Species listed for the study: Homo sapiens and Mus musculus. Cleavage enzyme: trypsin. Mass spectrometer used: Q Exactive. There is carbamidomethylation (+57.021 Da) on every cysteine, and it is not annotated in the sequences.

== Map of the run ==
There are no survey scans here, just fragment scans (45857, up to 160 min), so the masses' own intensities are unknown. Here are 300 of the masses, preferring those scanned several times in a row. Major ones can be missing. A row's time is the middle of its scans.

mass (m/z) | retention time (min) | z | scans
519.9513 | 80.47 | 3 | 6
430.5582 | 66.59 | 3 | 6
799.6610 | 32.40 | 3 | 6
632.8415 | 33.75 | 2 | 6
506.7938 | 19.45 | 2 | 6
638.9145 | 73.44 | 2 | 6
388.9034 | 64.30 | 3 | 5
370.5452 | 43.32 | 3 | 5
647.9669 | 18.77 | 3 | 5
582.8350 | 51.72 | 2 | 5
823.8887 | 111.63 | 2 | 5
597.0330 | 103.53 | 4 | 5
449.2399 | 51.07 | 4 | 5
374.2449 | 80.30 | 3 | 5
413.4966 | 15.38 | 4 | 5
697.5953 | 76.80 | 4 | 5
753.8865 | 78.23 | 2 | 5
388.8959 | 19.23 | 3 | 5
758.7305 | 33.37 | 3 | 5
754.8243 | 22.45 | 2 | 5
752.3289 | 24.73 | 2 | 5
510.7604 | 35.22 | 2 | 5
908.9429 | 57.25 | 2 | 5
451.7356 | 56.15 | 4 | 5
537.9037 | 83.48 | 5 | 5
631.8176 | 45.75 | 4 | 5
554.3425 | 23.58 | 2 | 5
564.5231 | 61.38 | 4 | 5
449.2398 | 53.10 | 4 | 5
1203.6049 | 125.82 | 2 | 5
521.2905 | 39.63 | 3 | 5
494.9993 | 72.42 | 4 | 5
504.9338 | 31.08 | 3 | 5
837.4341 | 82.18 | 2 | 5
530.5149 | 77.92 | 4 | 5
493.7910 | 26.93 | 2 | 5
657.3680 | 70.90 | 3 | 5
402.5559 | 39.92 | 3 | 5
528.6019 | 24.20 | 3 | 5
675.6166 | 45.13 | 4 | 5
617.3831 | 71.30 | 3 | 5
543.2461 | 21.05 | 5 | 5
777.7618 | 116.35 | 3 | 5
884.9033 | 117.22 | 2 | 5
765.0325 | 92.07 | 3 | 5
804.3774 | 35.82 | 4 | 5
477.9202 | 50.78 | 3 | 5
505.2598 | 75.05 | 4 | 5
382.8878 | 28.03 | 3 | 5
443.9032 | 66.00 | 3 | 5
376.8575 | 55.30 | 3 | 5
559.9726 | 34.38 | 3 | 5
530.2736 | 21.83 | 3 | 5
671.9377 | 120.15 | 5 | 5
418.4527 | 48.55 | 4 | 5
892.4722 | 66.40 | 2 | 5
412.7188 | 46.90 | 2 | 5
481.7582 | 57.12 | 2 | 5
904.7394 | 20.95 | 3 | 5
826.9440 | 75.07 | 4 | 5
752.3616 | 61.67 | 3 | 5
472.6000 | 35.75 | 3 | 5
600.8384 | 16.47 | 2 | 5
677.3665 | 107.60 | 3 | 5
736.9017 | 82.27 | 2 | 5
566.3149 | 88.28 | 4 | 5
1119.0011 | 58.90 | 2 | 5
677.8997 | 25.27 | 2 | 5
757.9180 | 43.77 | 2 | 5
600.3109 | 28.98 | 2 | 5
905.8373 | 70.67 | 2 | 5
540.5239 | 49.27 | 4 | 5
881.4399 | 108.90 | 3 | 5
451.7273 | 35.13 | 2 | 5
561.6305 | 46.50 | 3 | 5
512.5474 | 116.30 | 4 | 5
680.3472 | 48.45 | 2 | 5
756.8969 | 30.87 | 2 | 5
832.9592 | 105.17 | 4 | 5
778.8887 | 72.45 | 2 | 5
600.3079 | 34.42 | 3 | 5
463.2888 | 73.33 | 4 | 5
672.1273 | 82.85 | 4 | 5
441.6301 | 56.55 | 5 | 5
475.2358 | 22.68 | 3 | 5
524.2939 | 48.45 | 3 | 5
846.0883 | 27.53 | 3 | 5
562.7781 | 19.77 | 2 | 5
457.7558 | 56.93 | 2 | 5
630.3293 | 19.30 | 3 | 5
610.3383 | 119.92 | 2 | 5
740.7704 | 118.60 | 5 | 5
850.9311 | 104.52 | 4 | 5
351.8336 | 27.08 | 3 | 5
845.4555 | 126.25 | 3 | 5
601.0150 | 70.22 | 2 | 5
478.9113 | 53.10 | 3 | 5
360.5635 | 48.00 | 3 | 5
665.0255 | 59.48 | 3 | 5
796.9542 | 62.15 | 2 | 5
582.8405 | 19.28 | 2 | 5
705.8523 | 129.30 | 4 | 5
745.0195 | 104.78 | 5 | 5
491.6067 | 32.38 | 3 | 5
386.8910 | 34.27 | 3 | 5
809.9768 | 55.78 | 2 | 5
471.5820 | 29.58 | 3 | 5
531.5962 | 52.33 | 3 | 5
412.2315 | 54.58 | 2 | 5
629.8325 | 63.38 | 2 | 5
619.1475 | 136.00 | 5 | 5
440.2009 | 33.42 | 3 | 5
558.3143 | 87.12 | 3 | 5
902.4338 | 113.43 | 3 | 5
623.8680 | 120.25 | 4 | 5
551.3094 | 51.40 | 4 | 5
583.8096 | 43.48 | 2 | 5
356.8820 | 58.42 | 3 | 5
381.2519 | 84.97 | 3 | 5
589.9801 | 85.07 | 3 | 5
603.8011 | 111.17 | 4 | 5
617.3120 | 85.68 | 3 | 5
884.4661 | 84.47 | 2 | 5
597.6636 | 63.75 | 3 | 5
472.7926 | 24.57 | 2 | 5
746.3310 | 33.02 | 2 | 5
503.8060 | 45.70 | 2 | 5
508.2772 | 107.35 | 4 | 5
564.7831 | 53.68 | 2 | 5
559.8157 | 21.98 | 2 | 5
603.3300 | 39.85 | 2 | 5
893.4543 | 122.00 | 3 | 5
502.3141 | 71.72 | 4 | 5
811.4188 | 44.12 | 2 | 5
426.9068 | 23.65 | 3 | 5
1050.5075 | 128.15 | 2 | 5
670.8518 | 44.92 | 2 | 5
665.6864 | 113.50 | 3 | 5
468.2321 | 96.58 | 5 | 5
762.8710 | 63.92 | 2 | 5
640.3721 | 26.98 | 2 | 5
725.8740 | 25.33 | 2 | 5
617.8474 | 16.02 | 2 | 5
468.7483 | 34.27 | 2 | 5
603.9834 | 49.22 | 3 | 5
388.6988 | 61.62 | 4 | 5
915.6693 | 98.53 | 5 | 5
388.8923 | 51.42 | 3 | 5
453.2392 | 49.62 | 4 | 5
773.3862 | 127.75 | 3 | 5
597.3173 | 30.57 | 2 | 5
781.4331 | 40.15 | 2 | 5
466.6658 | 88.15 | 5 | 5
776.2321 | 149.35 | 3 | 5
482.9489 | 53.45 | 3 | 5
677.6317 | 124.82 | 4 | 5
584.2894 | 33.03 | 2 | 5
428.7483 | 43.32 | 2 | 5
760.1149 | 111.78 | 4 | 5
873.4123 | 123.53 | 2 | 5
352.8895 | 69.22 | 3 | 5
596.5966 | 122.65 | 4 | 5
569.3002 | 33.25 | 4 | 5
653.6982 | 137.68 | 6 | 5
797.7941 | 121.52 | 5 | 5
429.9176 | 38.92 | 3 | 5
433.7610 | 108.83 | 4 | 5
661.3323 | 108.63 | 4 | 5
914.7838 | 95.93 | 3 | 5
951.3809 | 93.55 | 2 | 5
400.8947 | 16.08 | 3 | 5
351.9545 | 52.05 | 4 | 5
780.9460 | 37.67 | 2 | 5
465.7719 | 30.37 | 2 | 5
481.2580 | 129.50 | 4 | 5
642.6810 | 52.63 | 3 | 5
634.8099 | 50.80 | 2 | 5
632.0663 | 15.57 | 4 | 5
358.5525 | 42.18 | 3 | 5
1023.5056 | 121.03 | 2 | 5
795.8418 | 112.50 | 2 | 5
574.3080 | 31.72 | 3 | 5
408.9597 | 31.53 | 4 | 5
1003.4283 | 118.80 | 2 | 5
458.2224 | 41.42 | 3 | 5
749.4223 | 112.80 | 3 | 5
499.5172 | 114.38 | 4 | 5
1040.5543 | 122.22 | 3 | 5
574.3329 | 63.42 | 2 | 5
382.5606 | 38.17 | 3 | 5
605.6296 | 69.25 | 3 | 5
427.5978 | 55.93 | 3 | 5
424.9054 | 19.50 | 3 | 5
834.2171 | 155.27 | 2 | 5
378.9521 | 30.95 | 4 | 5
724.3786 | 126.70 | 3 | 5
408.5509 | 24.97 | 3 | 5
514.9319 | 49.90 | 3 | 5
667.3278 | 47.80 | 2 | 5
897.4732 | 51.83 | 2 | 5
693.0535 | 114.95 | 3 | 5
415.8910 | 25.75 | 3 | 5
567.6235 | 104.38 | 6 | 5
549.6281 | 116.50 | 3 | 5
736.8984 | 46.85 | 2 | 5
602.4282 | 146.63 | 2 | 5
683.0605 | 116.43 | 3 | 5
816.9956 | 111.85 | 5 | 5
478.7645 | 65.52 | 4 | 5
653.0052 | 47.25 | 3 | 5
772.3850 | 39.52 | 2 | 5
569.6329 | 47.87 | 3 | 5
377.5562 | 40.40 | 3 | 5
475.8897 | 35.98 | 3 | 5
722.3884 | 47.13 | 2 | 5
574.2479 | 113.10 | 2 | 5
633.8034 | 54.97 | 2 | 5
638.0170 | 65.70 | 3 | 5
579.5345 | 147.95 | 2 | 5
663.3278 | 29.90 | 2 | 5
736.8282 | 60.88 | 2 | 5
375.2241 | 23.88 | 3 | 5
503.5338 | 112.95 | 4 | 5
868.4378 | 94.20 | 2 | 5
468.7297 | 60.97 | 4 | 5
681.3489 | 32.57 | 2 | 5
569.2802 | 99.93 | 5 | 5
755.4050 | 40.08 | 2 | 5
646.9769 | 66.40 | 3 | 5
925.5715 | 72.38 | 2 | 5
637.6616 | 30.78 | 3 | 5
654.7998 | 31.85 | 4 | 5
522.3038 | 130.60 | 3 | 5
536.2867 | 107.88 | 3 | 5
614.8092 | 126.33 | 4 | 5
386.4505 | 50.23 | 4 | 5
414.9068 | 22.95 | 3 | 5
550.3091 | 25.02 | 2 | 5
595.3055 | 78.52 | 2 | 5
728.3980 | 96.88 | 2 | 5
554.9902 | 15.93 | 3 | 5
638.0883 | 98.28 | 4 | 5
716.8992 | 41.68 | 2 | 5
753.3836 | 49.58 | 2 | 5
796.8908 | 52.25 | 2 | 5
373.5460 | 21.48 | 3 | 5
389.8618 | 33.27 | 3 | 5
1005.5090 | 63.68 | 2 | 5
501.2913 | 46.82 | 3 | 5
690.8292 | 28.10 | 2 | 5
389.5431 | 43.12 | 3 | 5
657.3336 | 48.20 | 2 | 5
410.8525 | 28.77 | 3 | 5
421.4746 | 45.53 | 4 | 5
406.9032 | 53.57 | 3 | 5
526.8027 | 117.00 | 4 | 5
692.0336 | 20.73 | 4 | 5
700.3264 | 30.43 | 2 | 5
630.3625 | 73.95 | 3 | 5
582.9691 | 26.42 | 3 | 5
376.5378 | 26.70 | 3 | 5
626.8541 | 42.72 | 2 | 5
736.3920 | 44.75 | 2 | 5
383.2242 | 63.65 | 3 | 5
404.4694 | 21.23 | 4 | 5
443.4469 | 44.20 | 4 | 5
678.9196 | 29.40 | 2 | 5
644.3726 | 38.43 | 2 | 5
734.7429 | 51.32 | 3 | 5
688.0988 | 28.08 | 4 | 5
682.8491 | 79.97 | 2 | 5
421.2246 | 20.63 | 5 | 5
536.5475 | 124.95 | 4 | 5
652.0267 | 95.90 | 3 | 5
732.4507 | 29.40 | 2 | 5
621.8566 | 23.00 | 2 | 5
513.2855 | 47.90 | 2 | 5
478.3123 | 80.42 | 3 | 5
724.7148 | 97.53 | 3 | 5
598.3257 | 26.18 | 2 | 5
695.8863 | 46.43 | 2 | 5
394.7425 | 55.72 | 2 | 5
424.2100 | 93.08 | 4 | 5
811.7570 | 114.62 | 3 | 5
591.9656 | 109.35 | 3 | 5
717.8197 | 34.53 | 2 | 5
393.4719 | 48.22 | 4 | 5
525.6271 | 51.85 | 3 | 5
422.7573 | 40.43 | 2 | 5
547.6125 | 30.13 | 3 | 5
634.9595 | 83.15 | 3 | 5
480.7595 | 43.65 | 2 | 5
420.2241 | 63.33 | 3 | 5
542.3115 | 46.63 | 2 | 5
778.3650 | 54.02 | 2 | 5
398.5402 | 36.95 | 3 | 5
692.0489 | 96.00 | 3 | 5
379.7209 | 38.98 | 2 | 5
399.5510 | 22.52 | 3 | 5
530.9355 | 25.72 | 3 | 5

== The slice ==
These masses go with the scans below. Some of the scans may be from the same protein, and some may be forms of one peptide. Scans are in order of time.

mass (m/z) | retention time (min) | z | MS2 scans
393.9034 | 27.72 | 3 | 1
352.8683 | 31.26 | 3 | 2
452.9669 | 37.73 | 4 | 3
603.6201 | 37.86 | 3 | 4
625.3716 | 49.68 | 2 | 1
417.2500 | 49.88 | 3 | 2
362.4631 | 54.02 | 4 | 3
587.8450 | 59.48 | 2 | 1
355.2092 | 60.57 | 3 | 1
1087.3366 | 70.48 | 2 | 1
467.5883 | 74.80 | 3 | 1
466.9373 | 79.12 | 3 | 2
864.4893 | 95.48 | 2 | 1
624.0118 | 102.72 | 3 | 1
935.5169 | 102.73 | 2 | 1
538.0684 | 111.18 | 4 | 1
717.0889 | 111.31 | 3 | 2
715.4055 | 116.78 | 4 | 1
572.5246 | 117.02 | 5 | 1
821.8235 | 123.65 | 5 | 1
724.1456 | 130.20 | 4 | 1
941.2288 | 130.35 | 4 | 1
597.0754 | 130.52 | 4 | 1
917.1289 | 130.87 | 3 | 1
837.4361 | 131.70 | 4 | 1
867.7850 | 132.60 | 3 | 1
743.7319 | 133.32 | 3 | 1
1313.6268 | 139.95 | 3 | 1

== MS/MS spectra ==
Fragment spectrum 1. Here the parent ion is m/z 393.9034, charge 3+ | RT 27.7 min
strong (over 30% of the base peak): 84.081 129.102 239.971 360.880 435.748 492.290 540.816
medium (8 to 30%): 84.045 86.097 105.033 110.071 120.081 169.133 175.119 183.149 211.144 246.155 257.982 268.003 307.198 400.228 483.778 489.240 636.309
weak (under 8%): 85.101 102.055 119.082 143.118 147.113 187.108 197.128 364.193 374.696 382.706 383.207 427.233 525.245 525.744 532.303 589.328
Ranking:
  VPLAGEGRKPR, 99%
From: Large ribosomal subunit protein bL9m (MRPL9, Q9BYD2)
Matched peaks:
y1 175.119
y5^2 307.198
y7^2 400.228
y8^2 435.748
y9^2 492.290
y10^2 540.816
y10^3 360.880
b2 197.128
y8-NH3^2 427.233
y9-NH3^2 483.778
y10-NH3^2 532.303
a2 169.133
PL-CO internal 183.149
PL internal 211.144
E-H2O immonium 84.045
K-NH3 immonium 84.081
L/I immonium 86.097
E immonium 102.055

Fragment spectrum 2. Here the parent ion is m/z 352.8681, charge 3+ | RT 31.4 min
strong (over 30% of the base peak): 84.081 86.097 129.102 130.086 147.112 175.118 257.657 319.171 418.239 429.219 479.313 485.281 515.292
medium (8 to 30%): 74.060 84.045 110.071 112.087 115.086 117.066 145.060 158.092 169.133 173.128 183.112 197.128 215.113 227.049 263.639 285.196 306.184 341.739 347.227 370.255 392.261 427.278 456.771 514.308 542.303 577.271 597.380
Ranking:
  SGQRIPVSGR, 99%
From: Ferredoxin-2, mitochondrial (FDX2, Q6P4F2)
Matched peaks:
y1 175.118
y3 319.171
y4 418.239
y5 515.292
y8^2 456.771
y9^2 485.281
b2 145.060
b4 429.219
b4^2 215.113
b5 542.303
y1-NH3 158.092
a2 117.066
a5 514.308
PV-CO internal 169.133
PV internal 197.128
Q-NH3 immonium 84.045
L/I immonium 86.097
R-NH3 immonium 112.087

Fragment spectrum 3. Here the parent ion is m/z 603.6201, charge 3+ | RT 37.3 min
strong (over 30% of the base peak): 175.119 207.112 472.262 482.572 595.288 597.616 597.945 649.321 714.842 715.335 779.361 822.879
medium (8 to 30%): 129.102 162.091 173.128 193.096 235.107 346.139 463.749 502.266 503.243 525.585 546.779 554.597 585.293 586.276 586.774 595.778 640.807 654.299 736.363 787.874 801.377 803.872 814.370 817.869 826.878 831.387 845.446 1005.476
Ranking:
  FSEMQNERREQAQR, 90%
From: Poly(A) RNA polymerase, mitochondrial (MTPAP, Q9NVV4)
Matched peaks:
y1 175.119
y7^2 472.262
y11^3 482.572
y12^2 787.874
y12^3 525.585
y13^2 831.387
y13^3 554.597
b2 235.107
b13^2 817.869
y7-NH3^2 463.749
y9-NH3^2 585.293
y10-NH3^2 649.321
y11-NH3^2 714.842
y12-NH3^2 779.361
y13-NH3^2 822.879
b3-H2O 346.139
a2 207.112
precursor-H2O^3 597.616
precursor-NH3^3 597.945

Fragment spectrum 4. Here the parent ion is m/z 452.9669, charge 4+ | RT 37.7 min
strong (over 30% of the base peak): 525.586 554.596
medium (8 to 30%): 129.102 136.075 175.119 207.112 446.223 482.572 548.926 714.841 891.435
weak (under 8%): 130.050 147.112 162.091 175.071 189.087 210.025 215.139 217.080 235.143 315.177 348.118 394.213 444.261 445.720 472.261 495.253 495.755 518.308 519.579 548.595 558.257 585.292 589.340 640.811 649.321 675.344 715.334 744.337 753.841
The same neutral mass as scan 3, at another charge and at about the same time. Recurring here: that scan's y1, y7^2, y11^3, y12^3 and y13^3.
Ranking:
  FSEMQNERREQAQR, 95%
From: Poly(A) RNA polymerase, mitochondrial (MTPAP, Q9NVV4)
Matched peaks:
y1 175.119
y6^2 394.213
y7^2 472.261
y7^3 315.177
y11^3 482.572
y12^3 525.586
y13^3 554.596
b12^2 753.841
y9-NH3^2 585.292
y10-NH3^2 649.321
y11-NH3^2 714.841
a2 207.112
SE-CO internal 189.087
SE internal 217.080

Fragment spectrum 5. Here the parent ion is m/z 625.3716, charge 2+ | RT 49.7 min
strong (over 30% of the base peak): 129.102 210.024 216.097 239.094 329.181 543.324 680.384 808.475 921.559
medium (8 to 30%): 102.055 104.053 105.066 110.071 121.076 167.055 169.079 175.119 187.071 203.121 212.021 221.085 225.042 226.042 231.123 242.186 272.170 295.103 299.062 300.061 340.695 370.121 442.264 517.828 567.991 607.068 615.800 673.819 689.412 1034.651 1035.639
Ranking:
  SQILKHPSLAR, 99%
From: Large ribosomal subunit protein mL37 (MRPL37, Q9BZE1)
Matched peaks:
y1 175.119
y5 543.324
y5^2 272.170
y6 680.384
y6^2 340.695
y7 808.475
y8 921.559
y9 1034.651
y9^2 517.828
b2 216.097
b3 329.181
b4 442.264
b6-H2O 689.412
LK internal 242.186
H immonium 110.071

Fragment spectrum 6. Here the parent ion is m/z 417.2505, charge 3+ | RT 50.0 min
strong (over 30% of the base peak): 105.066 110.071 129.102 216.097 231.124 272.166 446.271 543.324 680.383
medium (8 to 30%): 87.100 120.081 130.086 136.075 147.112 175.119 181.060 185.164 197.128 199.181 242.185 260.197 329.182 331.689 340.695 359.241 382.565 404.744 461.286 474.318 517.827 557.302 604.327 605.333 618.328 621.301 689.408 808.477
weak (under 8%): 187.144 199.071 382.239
The same neutral mass as scan 5, at another charge and at about the same time. The peaks in common include scan 5's b3, y1, y5, y5^2, y6, y6^2, y7 and y9^2.
Ranking:
  SQILKHPSLAR, 99%
From: Large ribosomal subunit protein mL37 (MRPL37, Q9BZE1)
Matched peaks:
y1 175.119
y3 359.241
y4 446.271
y5 543.324
y5^2 272.166
y6 680.383
y6^2 340.695
y7 808.477
y7^2 404.744
y8^2 461.286
y9^2 517.827
b2 216.097
b3 329.182
y6-H2O^2 331.689
b2-NH3 199.071
b6-H2O 689.408
LK internal 242.185
H immonium 110.071

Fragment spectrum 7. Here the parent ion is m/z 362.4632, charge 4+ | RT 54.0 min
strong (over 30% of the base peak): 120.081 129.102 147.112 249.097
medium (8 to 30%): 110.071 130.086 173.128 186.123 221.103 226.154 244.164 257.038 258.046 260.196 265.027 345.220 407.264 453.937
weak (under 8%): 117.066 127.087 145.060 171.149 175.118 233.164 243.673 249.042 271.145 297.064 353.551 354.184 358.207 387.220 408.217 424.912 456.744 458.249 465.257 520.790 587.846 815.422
Ranking:
  SGKKLEDGPKFLK, 99%
From: Elongation factor 1-alpha 1 (EEF1A1, P68104) (or a close relative)
Matched peaks:
y1 147.112
y2 260.196
y3 407.264
y6^2 345.220
y10^2 587.846
y12^3 453.937
b2 145.060
b8 815.422
b8^2 408.217
b9^2 456.744
b10^2 520.790
y1-H2O 129.102
y1-NH3 130.086
y8-H2O^2 458.249
a2 117.066
precursor-NH3^4 358.207
F immonium 120.081

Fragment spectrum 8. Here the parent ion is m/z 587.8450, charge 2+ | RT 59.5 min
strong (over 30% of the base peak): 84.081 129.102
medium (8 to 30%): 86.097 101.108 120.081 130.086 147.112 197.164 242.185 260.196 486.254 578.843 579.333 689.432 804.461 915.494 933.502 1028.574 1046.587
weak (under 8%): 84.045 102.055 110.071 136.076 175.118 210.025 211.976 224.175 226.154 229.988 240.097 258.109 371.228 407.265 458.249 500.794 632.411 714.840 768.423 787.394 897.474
Compared with scan 7, the neutral mass is about 272.15 Da lighter. Shared peaks include scan 7's y1, y2 and y3.
Ranking:
  KLEDGPKFLK, 99%
From: Elongation factor 1-alpha 1 (EEF1A1, P68104) (or a close relative)
Matched peaks:
y1 147.112
y2 260.196
y3 407.265
y5 632.411
y6 689.432
y7 804.461
y8 933.502
y9 1046.587
b2 242.185
b3 371.228
b4 486.254
b7 768.423
b8 915.494
b8^2 458.249
b9 1028.574
y1-H2O 129.102
y1-NH3 130.086
b2-H2O 224.175
b8-H2O 897.474
a1 101.108
precursor-H2O^2 578.843
precursor-NH3^2 579.333
PK internal 226.154
E-H2O immonium 84.045
K-NH3 immonium 84.081
L/I immonium 86.097
E immonium 102.055
F immonium 120.081

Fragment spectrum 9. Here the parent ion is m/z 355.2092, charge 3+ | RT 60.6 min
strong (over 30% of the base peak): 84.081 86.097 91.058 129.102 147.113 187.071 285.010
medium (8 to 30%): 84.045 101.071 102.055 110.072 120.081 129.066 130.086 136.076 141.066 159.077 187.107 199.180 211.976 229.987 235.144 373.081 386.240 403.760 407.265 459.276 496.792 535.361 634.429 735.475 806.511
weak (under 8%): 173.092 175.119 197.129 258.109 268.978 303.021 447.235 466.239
Ranking:
  AGEATVKFLK, 99%
From: Large ribosomal subunit protein bL9m (MRPL9, Q9BYD2)
Matched peaks:
y1 147.113
y3 407.265
y4 535.361
y5 634.429
y6 735.475
y7 806.511
y7^2 403.760
y9^2 496.792
b2 129.066
b3 258.109
y1-H2O 129.102
y1-NH3 130.086
y8-H2O^2 459.276
a2 101.071
E-H2O immonium 84.045
K-NH3 immonium 84.081
L/I immonium 86.097
E immonium 102.055
F immonium 120.081

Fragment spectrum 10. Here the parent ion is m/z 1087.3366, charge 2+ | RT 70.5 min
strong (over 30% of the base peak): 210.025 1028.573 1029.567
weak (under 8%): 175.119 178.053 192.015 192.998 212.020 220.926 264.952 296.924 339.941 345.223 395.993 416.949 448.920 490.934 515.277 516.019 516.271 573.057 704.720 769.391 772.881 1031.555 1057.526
Ranking: no peptide assigned

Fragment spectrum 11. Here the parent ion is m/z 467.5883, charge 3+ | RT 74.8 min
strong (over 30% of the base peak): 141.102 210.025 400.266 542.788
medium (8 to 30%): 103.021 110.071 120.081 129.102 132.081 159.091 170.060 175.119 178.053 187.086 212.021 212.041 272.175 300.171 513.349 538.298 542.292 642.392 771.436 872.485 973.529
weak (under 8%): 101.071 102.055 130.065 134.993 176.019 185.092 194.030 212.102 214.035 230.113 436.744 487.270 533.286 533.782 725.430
Ranking:
  LWQTTEEIPKR, 98%
From: Large ribosomal subunit protein mL37 (MRPL37, Q9BZE1)
Matched peaks:
y1 175.119
y3 400.266
y4 513.349
y5 642.392
y6 771.436
y7 872.485
y7^2 436.744
y8 973.529
y8^2 487.270
b2 300.171
y9-H2O^2 542.292
y9-NH3^2 542.788
a2 272.175
Q immonium 101.071
E immonium 102.055
W immonium 159.091

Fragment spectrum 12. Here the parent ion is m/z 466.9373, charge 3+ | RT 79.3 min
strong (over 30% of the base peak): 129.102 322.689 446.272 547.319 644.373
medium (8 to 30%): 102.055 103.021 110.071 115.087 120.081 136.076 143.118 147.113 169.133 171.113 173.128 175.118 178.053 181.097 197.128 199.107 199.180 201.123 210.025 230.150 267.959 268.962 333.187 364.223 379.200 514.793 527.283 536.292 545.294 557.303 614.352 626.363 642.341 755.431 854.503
Ranking:
  LSTKDPLPTIASR, 99%
From: Large ribosomal subunit protein mL37 (MRPL37, Q9BZE1)
Matched peaks:
y1 175.118
y3 333.187
y4 446.272
y5 547.319
y6 644.373
y6^2 322.689
y8 854.503
b2 201.123
b5 545.294
b6 642.341
b7 755.431
y6-H2O 626.363
b5-H2O 527.283
a2 173.128
a6 614.352
PT-CO internal 171.113
PT-H2O internal 181.097
PT internal 199.107
TK internal 230.150

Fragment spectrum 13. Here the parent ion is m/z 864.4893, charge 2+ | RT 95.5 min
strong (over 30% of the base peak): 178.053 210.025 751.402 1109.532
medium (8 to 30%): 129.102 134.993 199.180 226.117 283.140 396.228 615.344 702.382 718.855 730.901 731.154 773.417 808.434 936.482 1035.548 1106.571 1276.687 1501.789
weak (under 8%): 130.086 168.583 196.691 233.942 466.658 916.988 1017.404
Ranking:
  LLPQGLAVYASPENKK, 99%
From: Large ribosomal subunit protein bL9m (MRPL9, Q9BYD2)
Matched peaks:
y5 615.344
y6 702.382
y7 773.417
y8 936.482
y9 1035.548
y10 1106.571
y12 1276.687
y14 1501.789
y14^2 751.402
y1-H2O 129.102
y1-NH3 130.086
a2 199.180
PQ internal 226.117
PQG internal 283.140

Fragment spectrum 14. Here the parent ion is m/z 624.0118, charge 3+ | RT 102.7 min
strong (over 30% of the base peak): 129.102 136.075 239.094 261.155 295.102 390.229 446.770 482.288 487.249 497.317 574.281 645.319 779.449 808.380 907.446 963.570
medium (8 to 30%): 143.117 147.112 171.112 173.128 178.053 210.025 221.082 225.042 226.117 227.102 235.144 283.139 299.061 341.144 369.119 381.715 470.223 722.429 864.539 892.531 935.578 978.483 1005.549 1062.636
Ranking:
  NRLLPQGLAVYASPENK, 99%
From: Large ribosomal subunit protein bL9m (MRPL9, Q9BYD2)
Matched peaks:
y1 147.112
y2 261.155
y4 487.249
y5 574.281
y6 645.319
y7 808.380
y8 907.446
y9 978.483
b4 497.317
b6 722.429
b7 779.449
b7^2 390.229
b8 892.531
b8^2 446.770
b9 963.570
b9^2 482.288
b10 1062.636
y1-H2O 129.102
y4-NH3 470.223
b7-NH3^2 381.715
a8 864.539
a9 935.578
GL-CO internal 143.117
GL internal 171.112
PQ internal 226.117
PE internal 227.102
PQG internal 283.139
PEN internal 341.144
Y immonium 136.075

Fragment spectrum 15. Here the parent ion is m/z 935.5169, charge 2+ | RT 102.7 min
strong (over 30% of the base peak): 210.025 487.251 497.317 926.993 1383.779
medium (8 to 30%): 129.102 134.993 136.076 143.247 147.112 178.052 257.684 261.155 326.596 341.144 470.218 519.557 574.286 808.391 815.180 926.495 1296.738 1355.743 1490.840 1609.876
Same neutral mass as scan 14, in a different charge state and at about the same time. Shared peaks include that scan's b4, y1, y2, y4, y5 and y7.
Ranking:
  NRLLPQGLAVYASPENK, 90%
From: Large ribosomal subunit protein bL9m (MRPL9, Q9BYD2)
Matched peaks:
y1 147.112
y2 261.155
y4 487.251
y5 574.286
y7 808.391
b4 497.317
b12 1296.738
b13 1383.779
b15 1609.876
y1-H2O 129.102
y4-NH3 470.218
precursor-H2O^2 926.495
precursor-NH3^2 926.993
PEN internal 341.144
Y immonium 136.076

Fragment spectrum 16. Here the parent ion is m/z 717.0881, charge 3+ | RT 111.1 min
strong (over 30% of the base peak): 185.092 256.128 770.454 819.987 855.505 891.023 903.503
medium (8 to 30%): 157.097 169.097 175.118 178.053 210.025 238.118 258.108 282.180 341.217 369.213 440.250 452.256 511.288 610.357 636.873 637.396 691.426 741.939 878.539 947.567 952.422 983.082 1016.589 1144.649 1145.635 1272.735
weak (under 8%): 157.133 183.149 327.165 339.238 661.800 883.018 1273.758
Ranking:
  SPAIAAVGPIKQLPDFKQIR, 99%
From: Mitochondrial-processing peptidase subunit beta (PMPCB, O75439)
Matched peaks:
y1 175.118
y5 691.426
y7 903.503
y7^2 452.256
y8 1016.589
y9 1144.649
y10 1272.735
y10^2 636.873
y12^2 741.939
y13^2 770.454
y14^2 819.987
y15^2 855.505
y16^2 891.023
y17^2 947.567
y18^2 983.082
b2 185.092
b3 256.128
b4 369.213
b5 440.250
b6 511.288
b7 610.357
b3-H2O 238.118
a2 157.097
a4 341.217
PA internal 169.097
PAI internal 282.180
PIK internal 339.238

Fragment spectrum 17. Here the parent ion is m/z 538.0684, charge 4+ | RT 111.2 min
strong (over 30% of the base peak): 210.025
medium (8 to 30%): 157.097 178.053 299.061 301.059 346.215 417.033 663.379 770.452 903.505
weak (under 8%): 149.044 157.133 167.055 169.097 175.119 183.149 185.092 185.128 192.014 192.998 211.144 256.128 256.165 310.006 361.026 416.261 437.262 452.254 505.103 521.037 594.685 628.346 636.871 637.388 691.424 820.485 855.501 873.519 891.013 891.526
The same neutral mass as scan 16, at another charge and at about the same time. Recurring here: scan 16's y1, y5, y7, y7^2, y10^2, y13^2, y15^2 and y16^2.
Ranking:
  SPAIAAVGPIKQLPDFKQIR, 99%
From: Mitochondrial-processing peptidase subunit beta (PMPCB, O75439)
Matched peaks:
y1 175.119
y3 416.261
y5 691.424
y5^2 346.215
y7 903.505
y7^2 452.254
y10^2 636.871
y13^2 770.452
y15^2 855.501
y16^2 891.013
b2 185.092
b3 256.128
a2 157.097
AIA internal 256.165

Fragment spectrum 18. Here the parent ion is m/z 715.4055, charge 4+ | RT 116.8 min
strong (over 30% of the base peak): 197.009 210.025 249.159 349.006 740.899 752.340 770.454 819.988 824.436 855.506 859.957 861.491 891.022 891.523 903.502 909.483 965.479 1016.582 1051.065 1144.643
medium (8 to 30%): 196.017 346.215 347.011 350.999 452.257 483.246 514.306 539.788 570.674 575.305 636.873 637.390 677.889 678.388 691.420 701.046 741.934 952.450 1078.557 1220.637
Relative to scan 17, this peptide measures about 709.35 Da heavier. Recurring here: that scan's y5, y5^2, y7, y7^2, y10^2, y13^2, y15^2 and y16^2. Moved by the same mass: scan 17's b3 to 965.479 (b8 here).
Ranking:
  YIYNRSPAIAAVGPIKQLPDFKQIR, 99%
From: Mitochondrial-processing peptidase subunit beta (PMPCB, O75439)
Matched peaks:
y5 691.420
y5^2 346.215
y7 903.502
y7^2 452.257
y8 1016.582
y9 1144.643
y10^2 636.873
y12^2 741.934
y13^2 770.454
y14^2 819.988
y15^2 855.506
y15^3 570.674
y16^2 891.022
y23^3 861.491
b8 965.479
b8^2 483.246
b9 1078.557
b9^2 539.788
b10^2 575.305
b11 1220.637
a2 249.159
y16^2 M+1 891.523

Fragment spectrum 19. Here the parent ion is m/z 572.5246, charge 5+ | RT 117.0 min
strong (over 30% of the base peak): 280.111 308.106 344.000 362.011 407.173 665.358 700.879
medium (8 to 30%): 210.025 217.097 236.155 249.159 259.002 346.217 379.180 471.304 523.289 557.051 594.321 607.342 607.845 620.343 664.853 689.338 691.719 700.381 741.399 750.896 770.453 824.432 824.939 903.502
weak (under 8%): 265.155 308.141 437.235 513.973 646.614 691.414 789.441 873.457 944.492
Same neutral mass as scan 18, at another charge and at about the same time. Shared peaks include scan 18's y5, y5^2, y7 and y13^2.
Ranking:
  YIYNRSPAIAAVGPIKQLPDFKQIR, 60%
From: Mitochondrial-processing peptidase subunit beta (PMPCB, O75439), if the peptide is right
Matched peaks:
y5 691.414
y5^2 346.217
y7 903.502
y13^2 770.453
y13^3 513.973
y6-NH3 789.441
a2 249.159

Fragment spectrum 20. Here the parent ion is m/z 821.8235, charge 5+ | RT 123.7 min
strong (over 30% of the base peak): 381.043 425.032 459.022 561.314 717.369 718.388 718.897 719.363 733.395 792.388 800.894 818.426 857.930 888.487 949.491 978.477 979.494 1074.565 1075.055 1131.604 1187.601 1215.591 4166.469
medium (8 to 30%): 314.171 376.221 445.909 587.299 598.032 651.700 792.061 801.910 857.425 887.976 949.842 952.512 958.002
Ranking:
  QGREQNKPDSSPLYIQNPFETSLNISKNVSQSQLQK as its M+2 isotope, 90%
From: Poly(A) RNA polymerase, mitochondrial (MTPAP, Q9NVV4)
Matched peaks:
y7 818.426
y16^2 887.976
y17^2 952.512
y19^2 1074.565
y20^2 1131.604
b13^2 719.363
b14^2 800.894
b15^2 857.425
b17^2 978.477
b21^2 1215.591
b14-NH3^2 792.388
b15^2 M+1 857.930

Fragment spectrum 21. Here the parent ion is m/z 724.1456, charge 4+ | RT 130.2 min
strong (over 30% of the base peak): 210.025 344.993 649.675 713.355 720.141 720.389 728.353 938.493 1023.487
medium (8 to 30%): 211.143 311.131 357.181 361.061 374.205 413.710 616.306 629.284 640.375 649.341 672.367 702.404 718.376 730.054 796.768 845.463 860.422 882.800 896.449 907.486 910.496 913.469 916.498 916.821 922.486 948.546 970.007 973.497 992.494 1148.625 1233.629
Ranking:
  RIPIPELEARIDAVNAETIREVCTK, 60%
From: Mitochondrial-processing peptidase subunit beta (PMPCB, O75439), if the peptide is right
Matched peaks:
y17^2 973.497
y17^3 649.341
y19^3 730.054
b8 948.546
b12^2 702.404
b23^3 882.800
b24^3 916.498

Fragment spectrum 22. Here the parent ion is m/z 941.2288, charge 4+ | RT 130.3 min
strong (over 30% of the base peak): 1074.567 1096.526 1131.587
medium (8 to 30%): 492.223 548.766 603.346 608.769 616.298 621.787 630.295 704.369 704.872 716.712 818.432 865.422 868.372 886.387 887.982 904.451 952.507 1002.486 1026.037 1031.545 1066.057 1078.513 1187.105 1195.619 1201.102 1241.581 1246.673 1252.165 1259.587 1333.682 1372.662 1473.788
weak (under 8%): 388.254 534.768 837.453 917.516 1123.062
Ranking:
  EQNKPDSSPLYIQNPFETSLNISKNVSQSQLQK, 99%
From: Poly(A) RNA polymerase, mitochondrial (MTPAP, Q9NVV4)
Matched peaks:
y3 388.254
y5 603.346
y7 818.432
y9 1031.545
y11 1246.673
y13 1473.788
y15^2 837.453
y16^2 887.982
y17^2 952.507
y18^2 1026.037
y19^2 1074.567
y19^3 716.712
y20^2 1131.587
y21^2 1195.619
y22^2 1252.165
y23^2 1333.682
b8 886.387
b9^2 492.223
b10 1096.526
b10^2 548.766
b11 1259.587
b11^2 630.295
b12 1372.662
y19-NH3^2 1066.057
y20-NH3^2 1123.062
y21-NH3^2 1187.105
b8-H2O 868.372
b10-H2O 1078.513
b11-H2O 1241.581
b11-NH3^2 621.787

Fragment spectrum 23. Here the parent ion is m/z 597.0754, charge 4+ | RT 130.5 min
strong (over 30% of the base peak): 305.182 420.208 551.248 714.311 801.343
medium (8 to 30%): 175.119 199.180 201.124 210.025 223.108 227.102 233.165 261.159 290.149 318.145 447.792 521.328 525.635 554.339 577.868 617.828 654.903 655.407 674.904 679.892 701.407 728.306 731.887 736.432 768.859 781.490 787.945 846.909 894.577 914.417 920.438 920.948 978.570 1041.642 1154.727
Ranking:
  LSPEPWTPETGLVTDAFKLKR, 90%
From: Long-chain-fatty-acid--CoA ligase 4 (ACSL4, O60488) (or a close relative)
Matched peaks:
y1 175.119
y8 978.570
y12^2 674.904
y14^2 787.945
y14^3 525.635
b2 201.124

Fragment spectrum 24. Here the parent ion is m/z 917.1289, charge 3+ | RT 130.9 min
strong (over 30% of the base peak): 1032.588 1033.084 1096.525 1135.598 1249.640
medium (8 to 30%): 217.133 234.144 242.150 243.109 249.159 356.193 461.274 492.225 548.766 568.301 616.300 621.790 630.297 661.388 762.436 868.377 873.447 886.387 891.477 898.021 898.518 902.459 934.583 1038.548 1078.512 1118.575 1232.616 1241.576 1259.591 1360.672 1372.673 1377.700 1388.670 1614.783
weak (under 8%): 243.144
Relative to scan 22, the neutral mass is about 1012.52 Da lighter. Recurring here: scan 22's b8, b9^2, b10, b10^2, b11, b11^2 and b12. Shifted by that mass, divided by the ion's charge: that scan's y13 to 461.274 (y4 here), y19^2 to 568.301 (y10^2 here).
Ranking:
  EQNKPDSSPLYIQNPFETSLNISK, 99%
From: Poly(A) RNA polymerase, mitochondrial (MTPAP, Q9NVV4)
Matched peaks:
y2 234.144
y4 461.274
y6 661.388
y7 762.436
y8 891.477
y9 1038.548
y10 1135.598
y10^2 568.301
y11 1249.640
y12 1377.700
b8 886.387
b9^2 492.225
b10 1096.525
b10^2 548.766
b11 1259.591
b11^2 630.297
b12 1372.673
b14 1614.783
y10-NH3 1118.575
y11-NH3 1232.616
y12-NH3 1360.672
b8-H2O 868.377
b10-H2O 1078.512
b11-H2O 1241.576
b11-NH3^2 621.790
IQ internal 242.150
QN internal 243.109
NK internal 243.144
IQN internal 356.193

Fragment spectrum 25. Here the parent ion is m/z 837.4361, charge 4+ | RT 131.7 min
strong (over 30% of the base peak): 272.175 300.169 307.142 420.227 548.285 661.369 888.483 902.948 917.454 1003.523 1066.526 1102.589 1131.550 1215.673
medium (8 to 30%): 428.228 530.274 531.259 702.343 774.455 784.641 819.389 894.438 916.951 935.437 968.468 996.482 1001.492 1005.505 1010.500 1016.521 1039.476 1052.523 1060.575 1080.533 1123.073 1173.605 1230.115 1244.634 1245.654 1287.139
Ranking:
  LWQTTEEIPKRETYCPVIVDNLIQLCK, 99%
From: Large ribosomal subunit protein mL37 (MRPL37, Q9BZE1)
Matched peaks:
y2 307.142
y3 420.227
y4 548.285
y5 661.369
y6 774.455
y8 1003.523
y9 1102.589
y10 1215.673
y25^3 1016.521
b2 300.169
b3 428.228
b8 1001.492
b15^2 968.468
b17^2 1066.526
b18^2 1123.073
b20^2 1230.115
b21^2 1287.139
y4-H2O 530.274
y4-NH3 531.259
y17-NH3^2 1052.523
b9-H2O 1080.533
a2 272.175

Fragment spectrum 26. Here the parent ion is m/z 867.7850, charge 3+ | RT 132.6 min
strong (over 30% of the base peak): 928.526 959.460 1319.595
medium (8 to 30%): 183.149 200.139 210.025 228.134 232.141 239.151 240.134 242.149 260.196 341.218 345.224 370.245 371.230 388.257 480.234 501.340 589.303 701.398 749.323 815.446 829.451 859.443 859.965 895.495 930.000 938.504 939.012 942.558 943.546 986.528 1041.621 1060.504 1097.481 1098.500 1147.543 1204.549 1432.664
Ranking:
  NLLKTNMLLQLDGSTPICEDIGR, 99%
From: Mitochondrial-processing peptidase subunit beta (PMPCB, O75439)
Matched peaks:
y2 232.141
y3 345.224
y5 589.303
y6 749.323
y8 959.460
y8^2 480.234
y9 1060.504
y10 1147.543
y11 1204.549
y12 1319.595
y13 1432.664
b2 228.134
b3 341.218
b7 815.446
b8 928.526
b9 1041.621
a2 200.139
LQ internal 242.149

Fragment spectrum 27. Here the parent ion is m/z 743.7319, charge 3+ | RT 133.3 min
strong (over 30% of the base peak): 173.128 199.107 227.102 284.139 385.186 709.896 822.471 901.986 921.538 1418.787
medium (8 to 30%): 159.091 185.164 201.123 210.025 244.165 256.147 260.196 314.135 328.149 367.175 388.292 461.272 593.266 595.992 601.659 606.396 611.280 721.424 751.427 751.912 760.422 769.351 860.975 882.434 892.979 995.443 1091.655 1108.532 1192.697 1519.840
Compared with scan 23, the neutral mass is about 156.10 Da lighter. Recurring here: scan 23's b2. Moved by the same mass, divided by the ion's charge: scan 23's y8 to 822.471 (y7 here), y14^2 to 709.896 (y13^2 here).
Ranking:
  LSPEPWTPETGLVTDAFKLK, 99%
From: Long-chain-fatty-acid--CoA ligase 4 (ACSL4, O60488) (or a close relative)
Matched peaks:
y2 260.196
y3 388.292
y5 606.396
y6 721.424
y7 822.471
y8 921.538
y8^2 461.272
y11 1192.697
y13 1418.787
y13^2 709.896
y14 1519.840
y14^2 760.422
y16^2 901.986
b2 201.123
y14-NH3^2 751.912
y16-H2O^2 892.979
a2 173.128
TP internal 199.107
PE internal 227.102
PW-CO internal 256.147
PW internal 284.139
SPE internal 314.135
TPE internal 328.149
PWT-H2O internal 367.175
PWT internal 385.186
PEPWT internal 611.280
W immonium 159.091

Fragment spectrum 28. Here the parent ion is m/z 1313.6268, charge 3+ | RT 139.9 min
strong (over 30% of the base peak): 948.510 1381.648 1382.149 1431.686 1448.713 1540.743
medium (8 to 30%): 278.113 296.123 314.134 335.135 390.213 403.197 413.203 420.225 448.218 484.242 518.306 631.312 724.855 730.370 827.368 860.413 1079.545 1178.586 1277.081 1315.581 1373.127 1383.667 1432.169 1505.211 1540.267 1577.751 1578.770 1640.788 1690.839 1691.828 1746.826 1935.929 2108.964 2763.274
Ranking:
  IGYNPDTVAFVPISGWNGDNMLEPSANMPWFKGWK, 90%
From: Elongation factor 1-alpha 1 (EEF1A1, P68104) (or a close relative)
Matched peaks:
y3 390.213
y4 518.306
y7 948.510
y8 1079.545
y12 1448.713
y12^2 724.855
y13 1577.751
y14 1690.839
y16 1935.929
y24^2 1381.648
b4 448.218
b8 860.413
y12-NH3 1431.686
y24-NH3^2 1373.127
a4 420.225
YN internal 278.113
PDT-H2O internal 296.123
PDT internal 314.134
GYN internal 335.135
PDTV internal 413.203
PDTVA internal 484.242
PDTVAF internal 631.312
y24^2 M+1 1382.149
y14 M+1 1691.828

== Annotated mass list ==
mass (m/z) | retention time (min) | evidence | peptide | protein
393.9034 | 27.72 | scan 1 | VPLAGEGRKPR | MRPL9
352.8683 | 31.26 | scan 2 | SGQRIPVSGR | FDX2
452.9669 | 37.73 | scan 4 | FSEMQNERREQAQR | MTPAP
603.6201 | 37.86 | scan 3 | FSEMQNERREQAQR | MTPAP
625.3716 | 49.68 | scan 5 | SQILKHPSLAR | MRPL37
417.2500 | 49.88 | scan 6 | SQILKHPSLAR | MRPL37
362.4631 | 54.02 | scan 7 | SGKKLEDGPKFLK | EEF1A1 (or a close relative)
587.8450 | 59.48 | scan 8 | KLEDGPKFLK | EEF1A1 (or a close relative)
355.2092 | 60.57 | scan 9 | AGEATVKFLK | MRPL9
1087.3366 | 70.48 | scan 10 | unknown | -
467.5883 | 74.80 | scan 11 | LWQTTEEIPKR | MRPL37
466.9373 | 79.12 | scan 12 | LSTKDPLPTIASR | MRPL37
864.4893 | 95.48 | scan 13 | LLPQGLAVYASPENKK | MRPL9
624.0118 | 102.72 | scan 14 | NRLLPQGLAVYASPENK | MRPL9
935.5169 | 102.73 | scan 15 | NRLLPQGLAVYASPENK | MRPL9
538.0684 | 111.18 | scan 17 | SPAIAAVGPIKQLPDFKQIR | PMPCB
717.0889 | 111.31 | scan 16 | SPAIAAVGPIKQLPDFKQIR | PMPCB
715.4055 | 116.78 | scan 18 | YIYNRSPAIAAVGPIKQLPDFKQIR | PMPCB
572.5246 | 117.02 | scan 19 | YIYNRSPAIAAVGPIKQLPDFKQIR (uncertain) | PMPCB, if the peptide is right
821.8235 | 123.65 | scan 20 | QGREQNKPDSSPLYIQNPFETSLNISKNVSQSQLQK as its M+2 isotope | MTPAP
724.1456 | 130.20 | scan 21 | RIPIPELEARIDAVNAETIREVCTK (uncertain) | PMPCB, if the peptide is right
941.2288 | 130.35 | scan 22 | EQNKPDSSPLYIQNPFETSLNISKNVSQSQLQK | MTPAP
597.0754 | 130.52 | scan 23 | LSPEPWTPETGLVTDAFKLKR | ACSL4 (or a close relative)
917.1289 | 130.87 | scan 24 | EQNKPDSSPLYIQNPFETSLNISK | MTPAP
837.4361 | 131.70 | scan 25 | LWQTTEEIPKRETYCPVIVDNLIQLCK | MRPL37
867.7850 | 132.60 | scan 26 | NLLKTNMLLQLDGSTPICEDIGR | PMPCB
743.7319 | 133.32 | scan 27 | LSPEPWTPETGLVTDAFKLK | ACSL4 (or a close relative)
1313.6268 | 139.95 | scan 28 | IGYNPDTVAFVPISGWNGDNMLEPSANMPWFKGWK | EEF1A1 (or a close relative)

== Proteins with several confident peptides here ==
- Scans 1, 9, 13, 14 and 15: 4 peptides of Large ribosomal subunit protein bL9m (MRPL9, Q9BYD2). These scans cover residues 62-72, 121-138 and 159-168 of its 267 residues.
- Scans 3, 4, 20, 22 and 24: 4 peptides of Poly(A) RNA polymerase, mitochondrial (MTPAP, Q9NVV4). These scans cover residues 63-76 and 462-497 of its 582 residues.
- Scans 5, 6, 11, 12 and 25: 4 peptides of Large ribosomal subunit protein mL37 (MRPL37, Q9BZE1). These scans cover residues 163-200 and 230-242 of its 423 residues.
- Scans 7, 8 and 28: 3 peptides of Elongation factor 1-alpha 1 (EEF1A1, P68104). These scans cover residues 181-215 and 383-395 of its 462 residues. Each could also come from a close relative.
- Scans 16, 17, 18 and 26: 3 peptides of Mitochondrial-processing peptidase subunit beta (PMPCB, O75439). These scans cover residues 402-424 and 457-481 of its 489 residues. Scans 19 and 21 may belong here too.
- Scans 23 and 27: 2 peptides of Long-chain-fatty-acid--CoA ligase 4 (ACSL4, O60488). These scans cover residues 673-693 of its 711 residues. Each could also come from a close relative.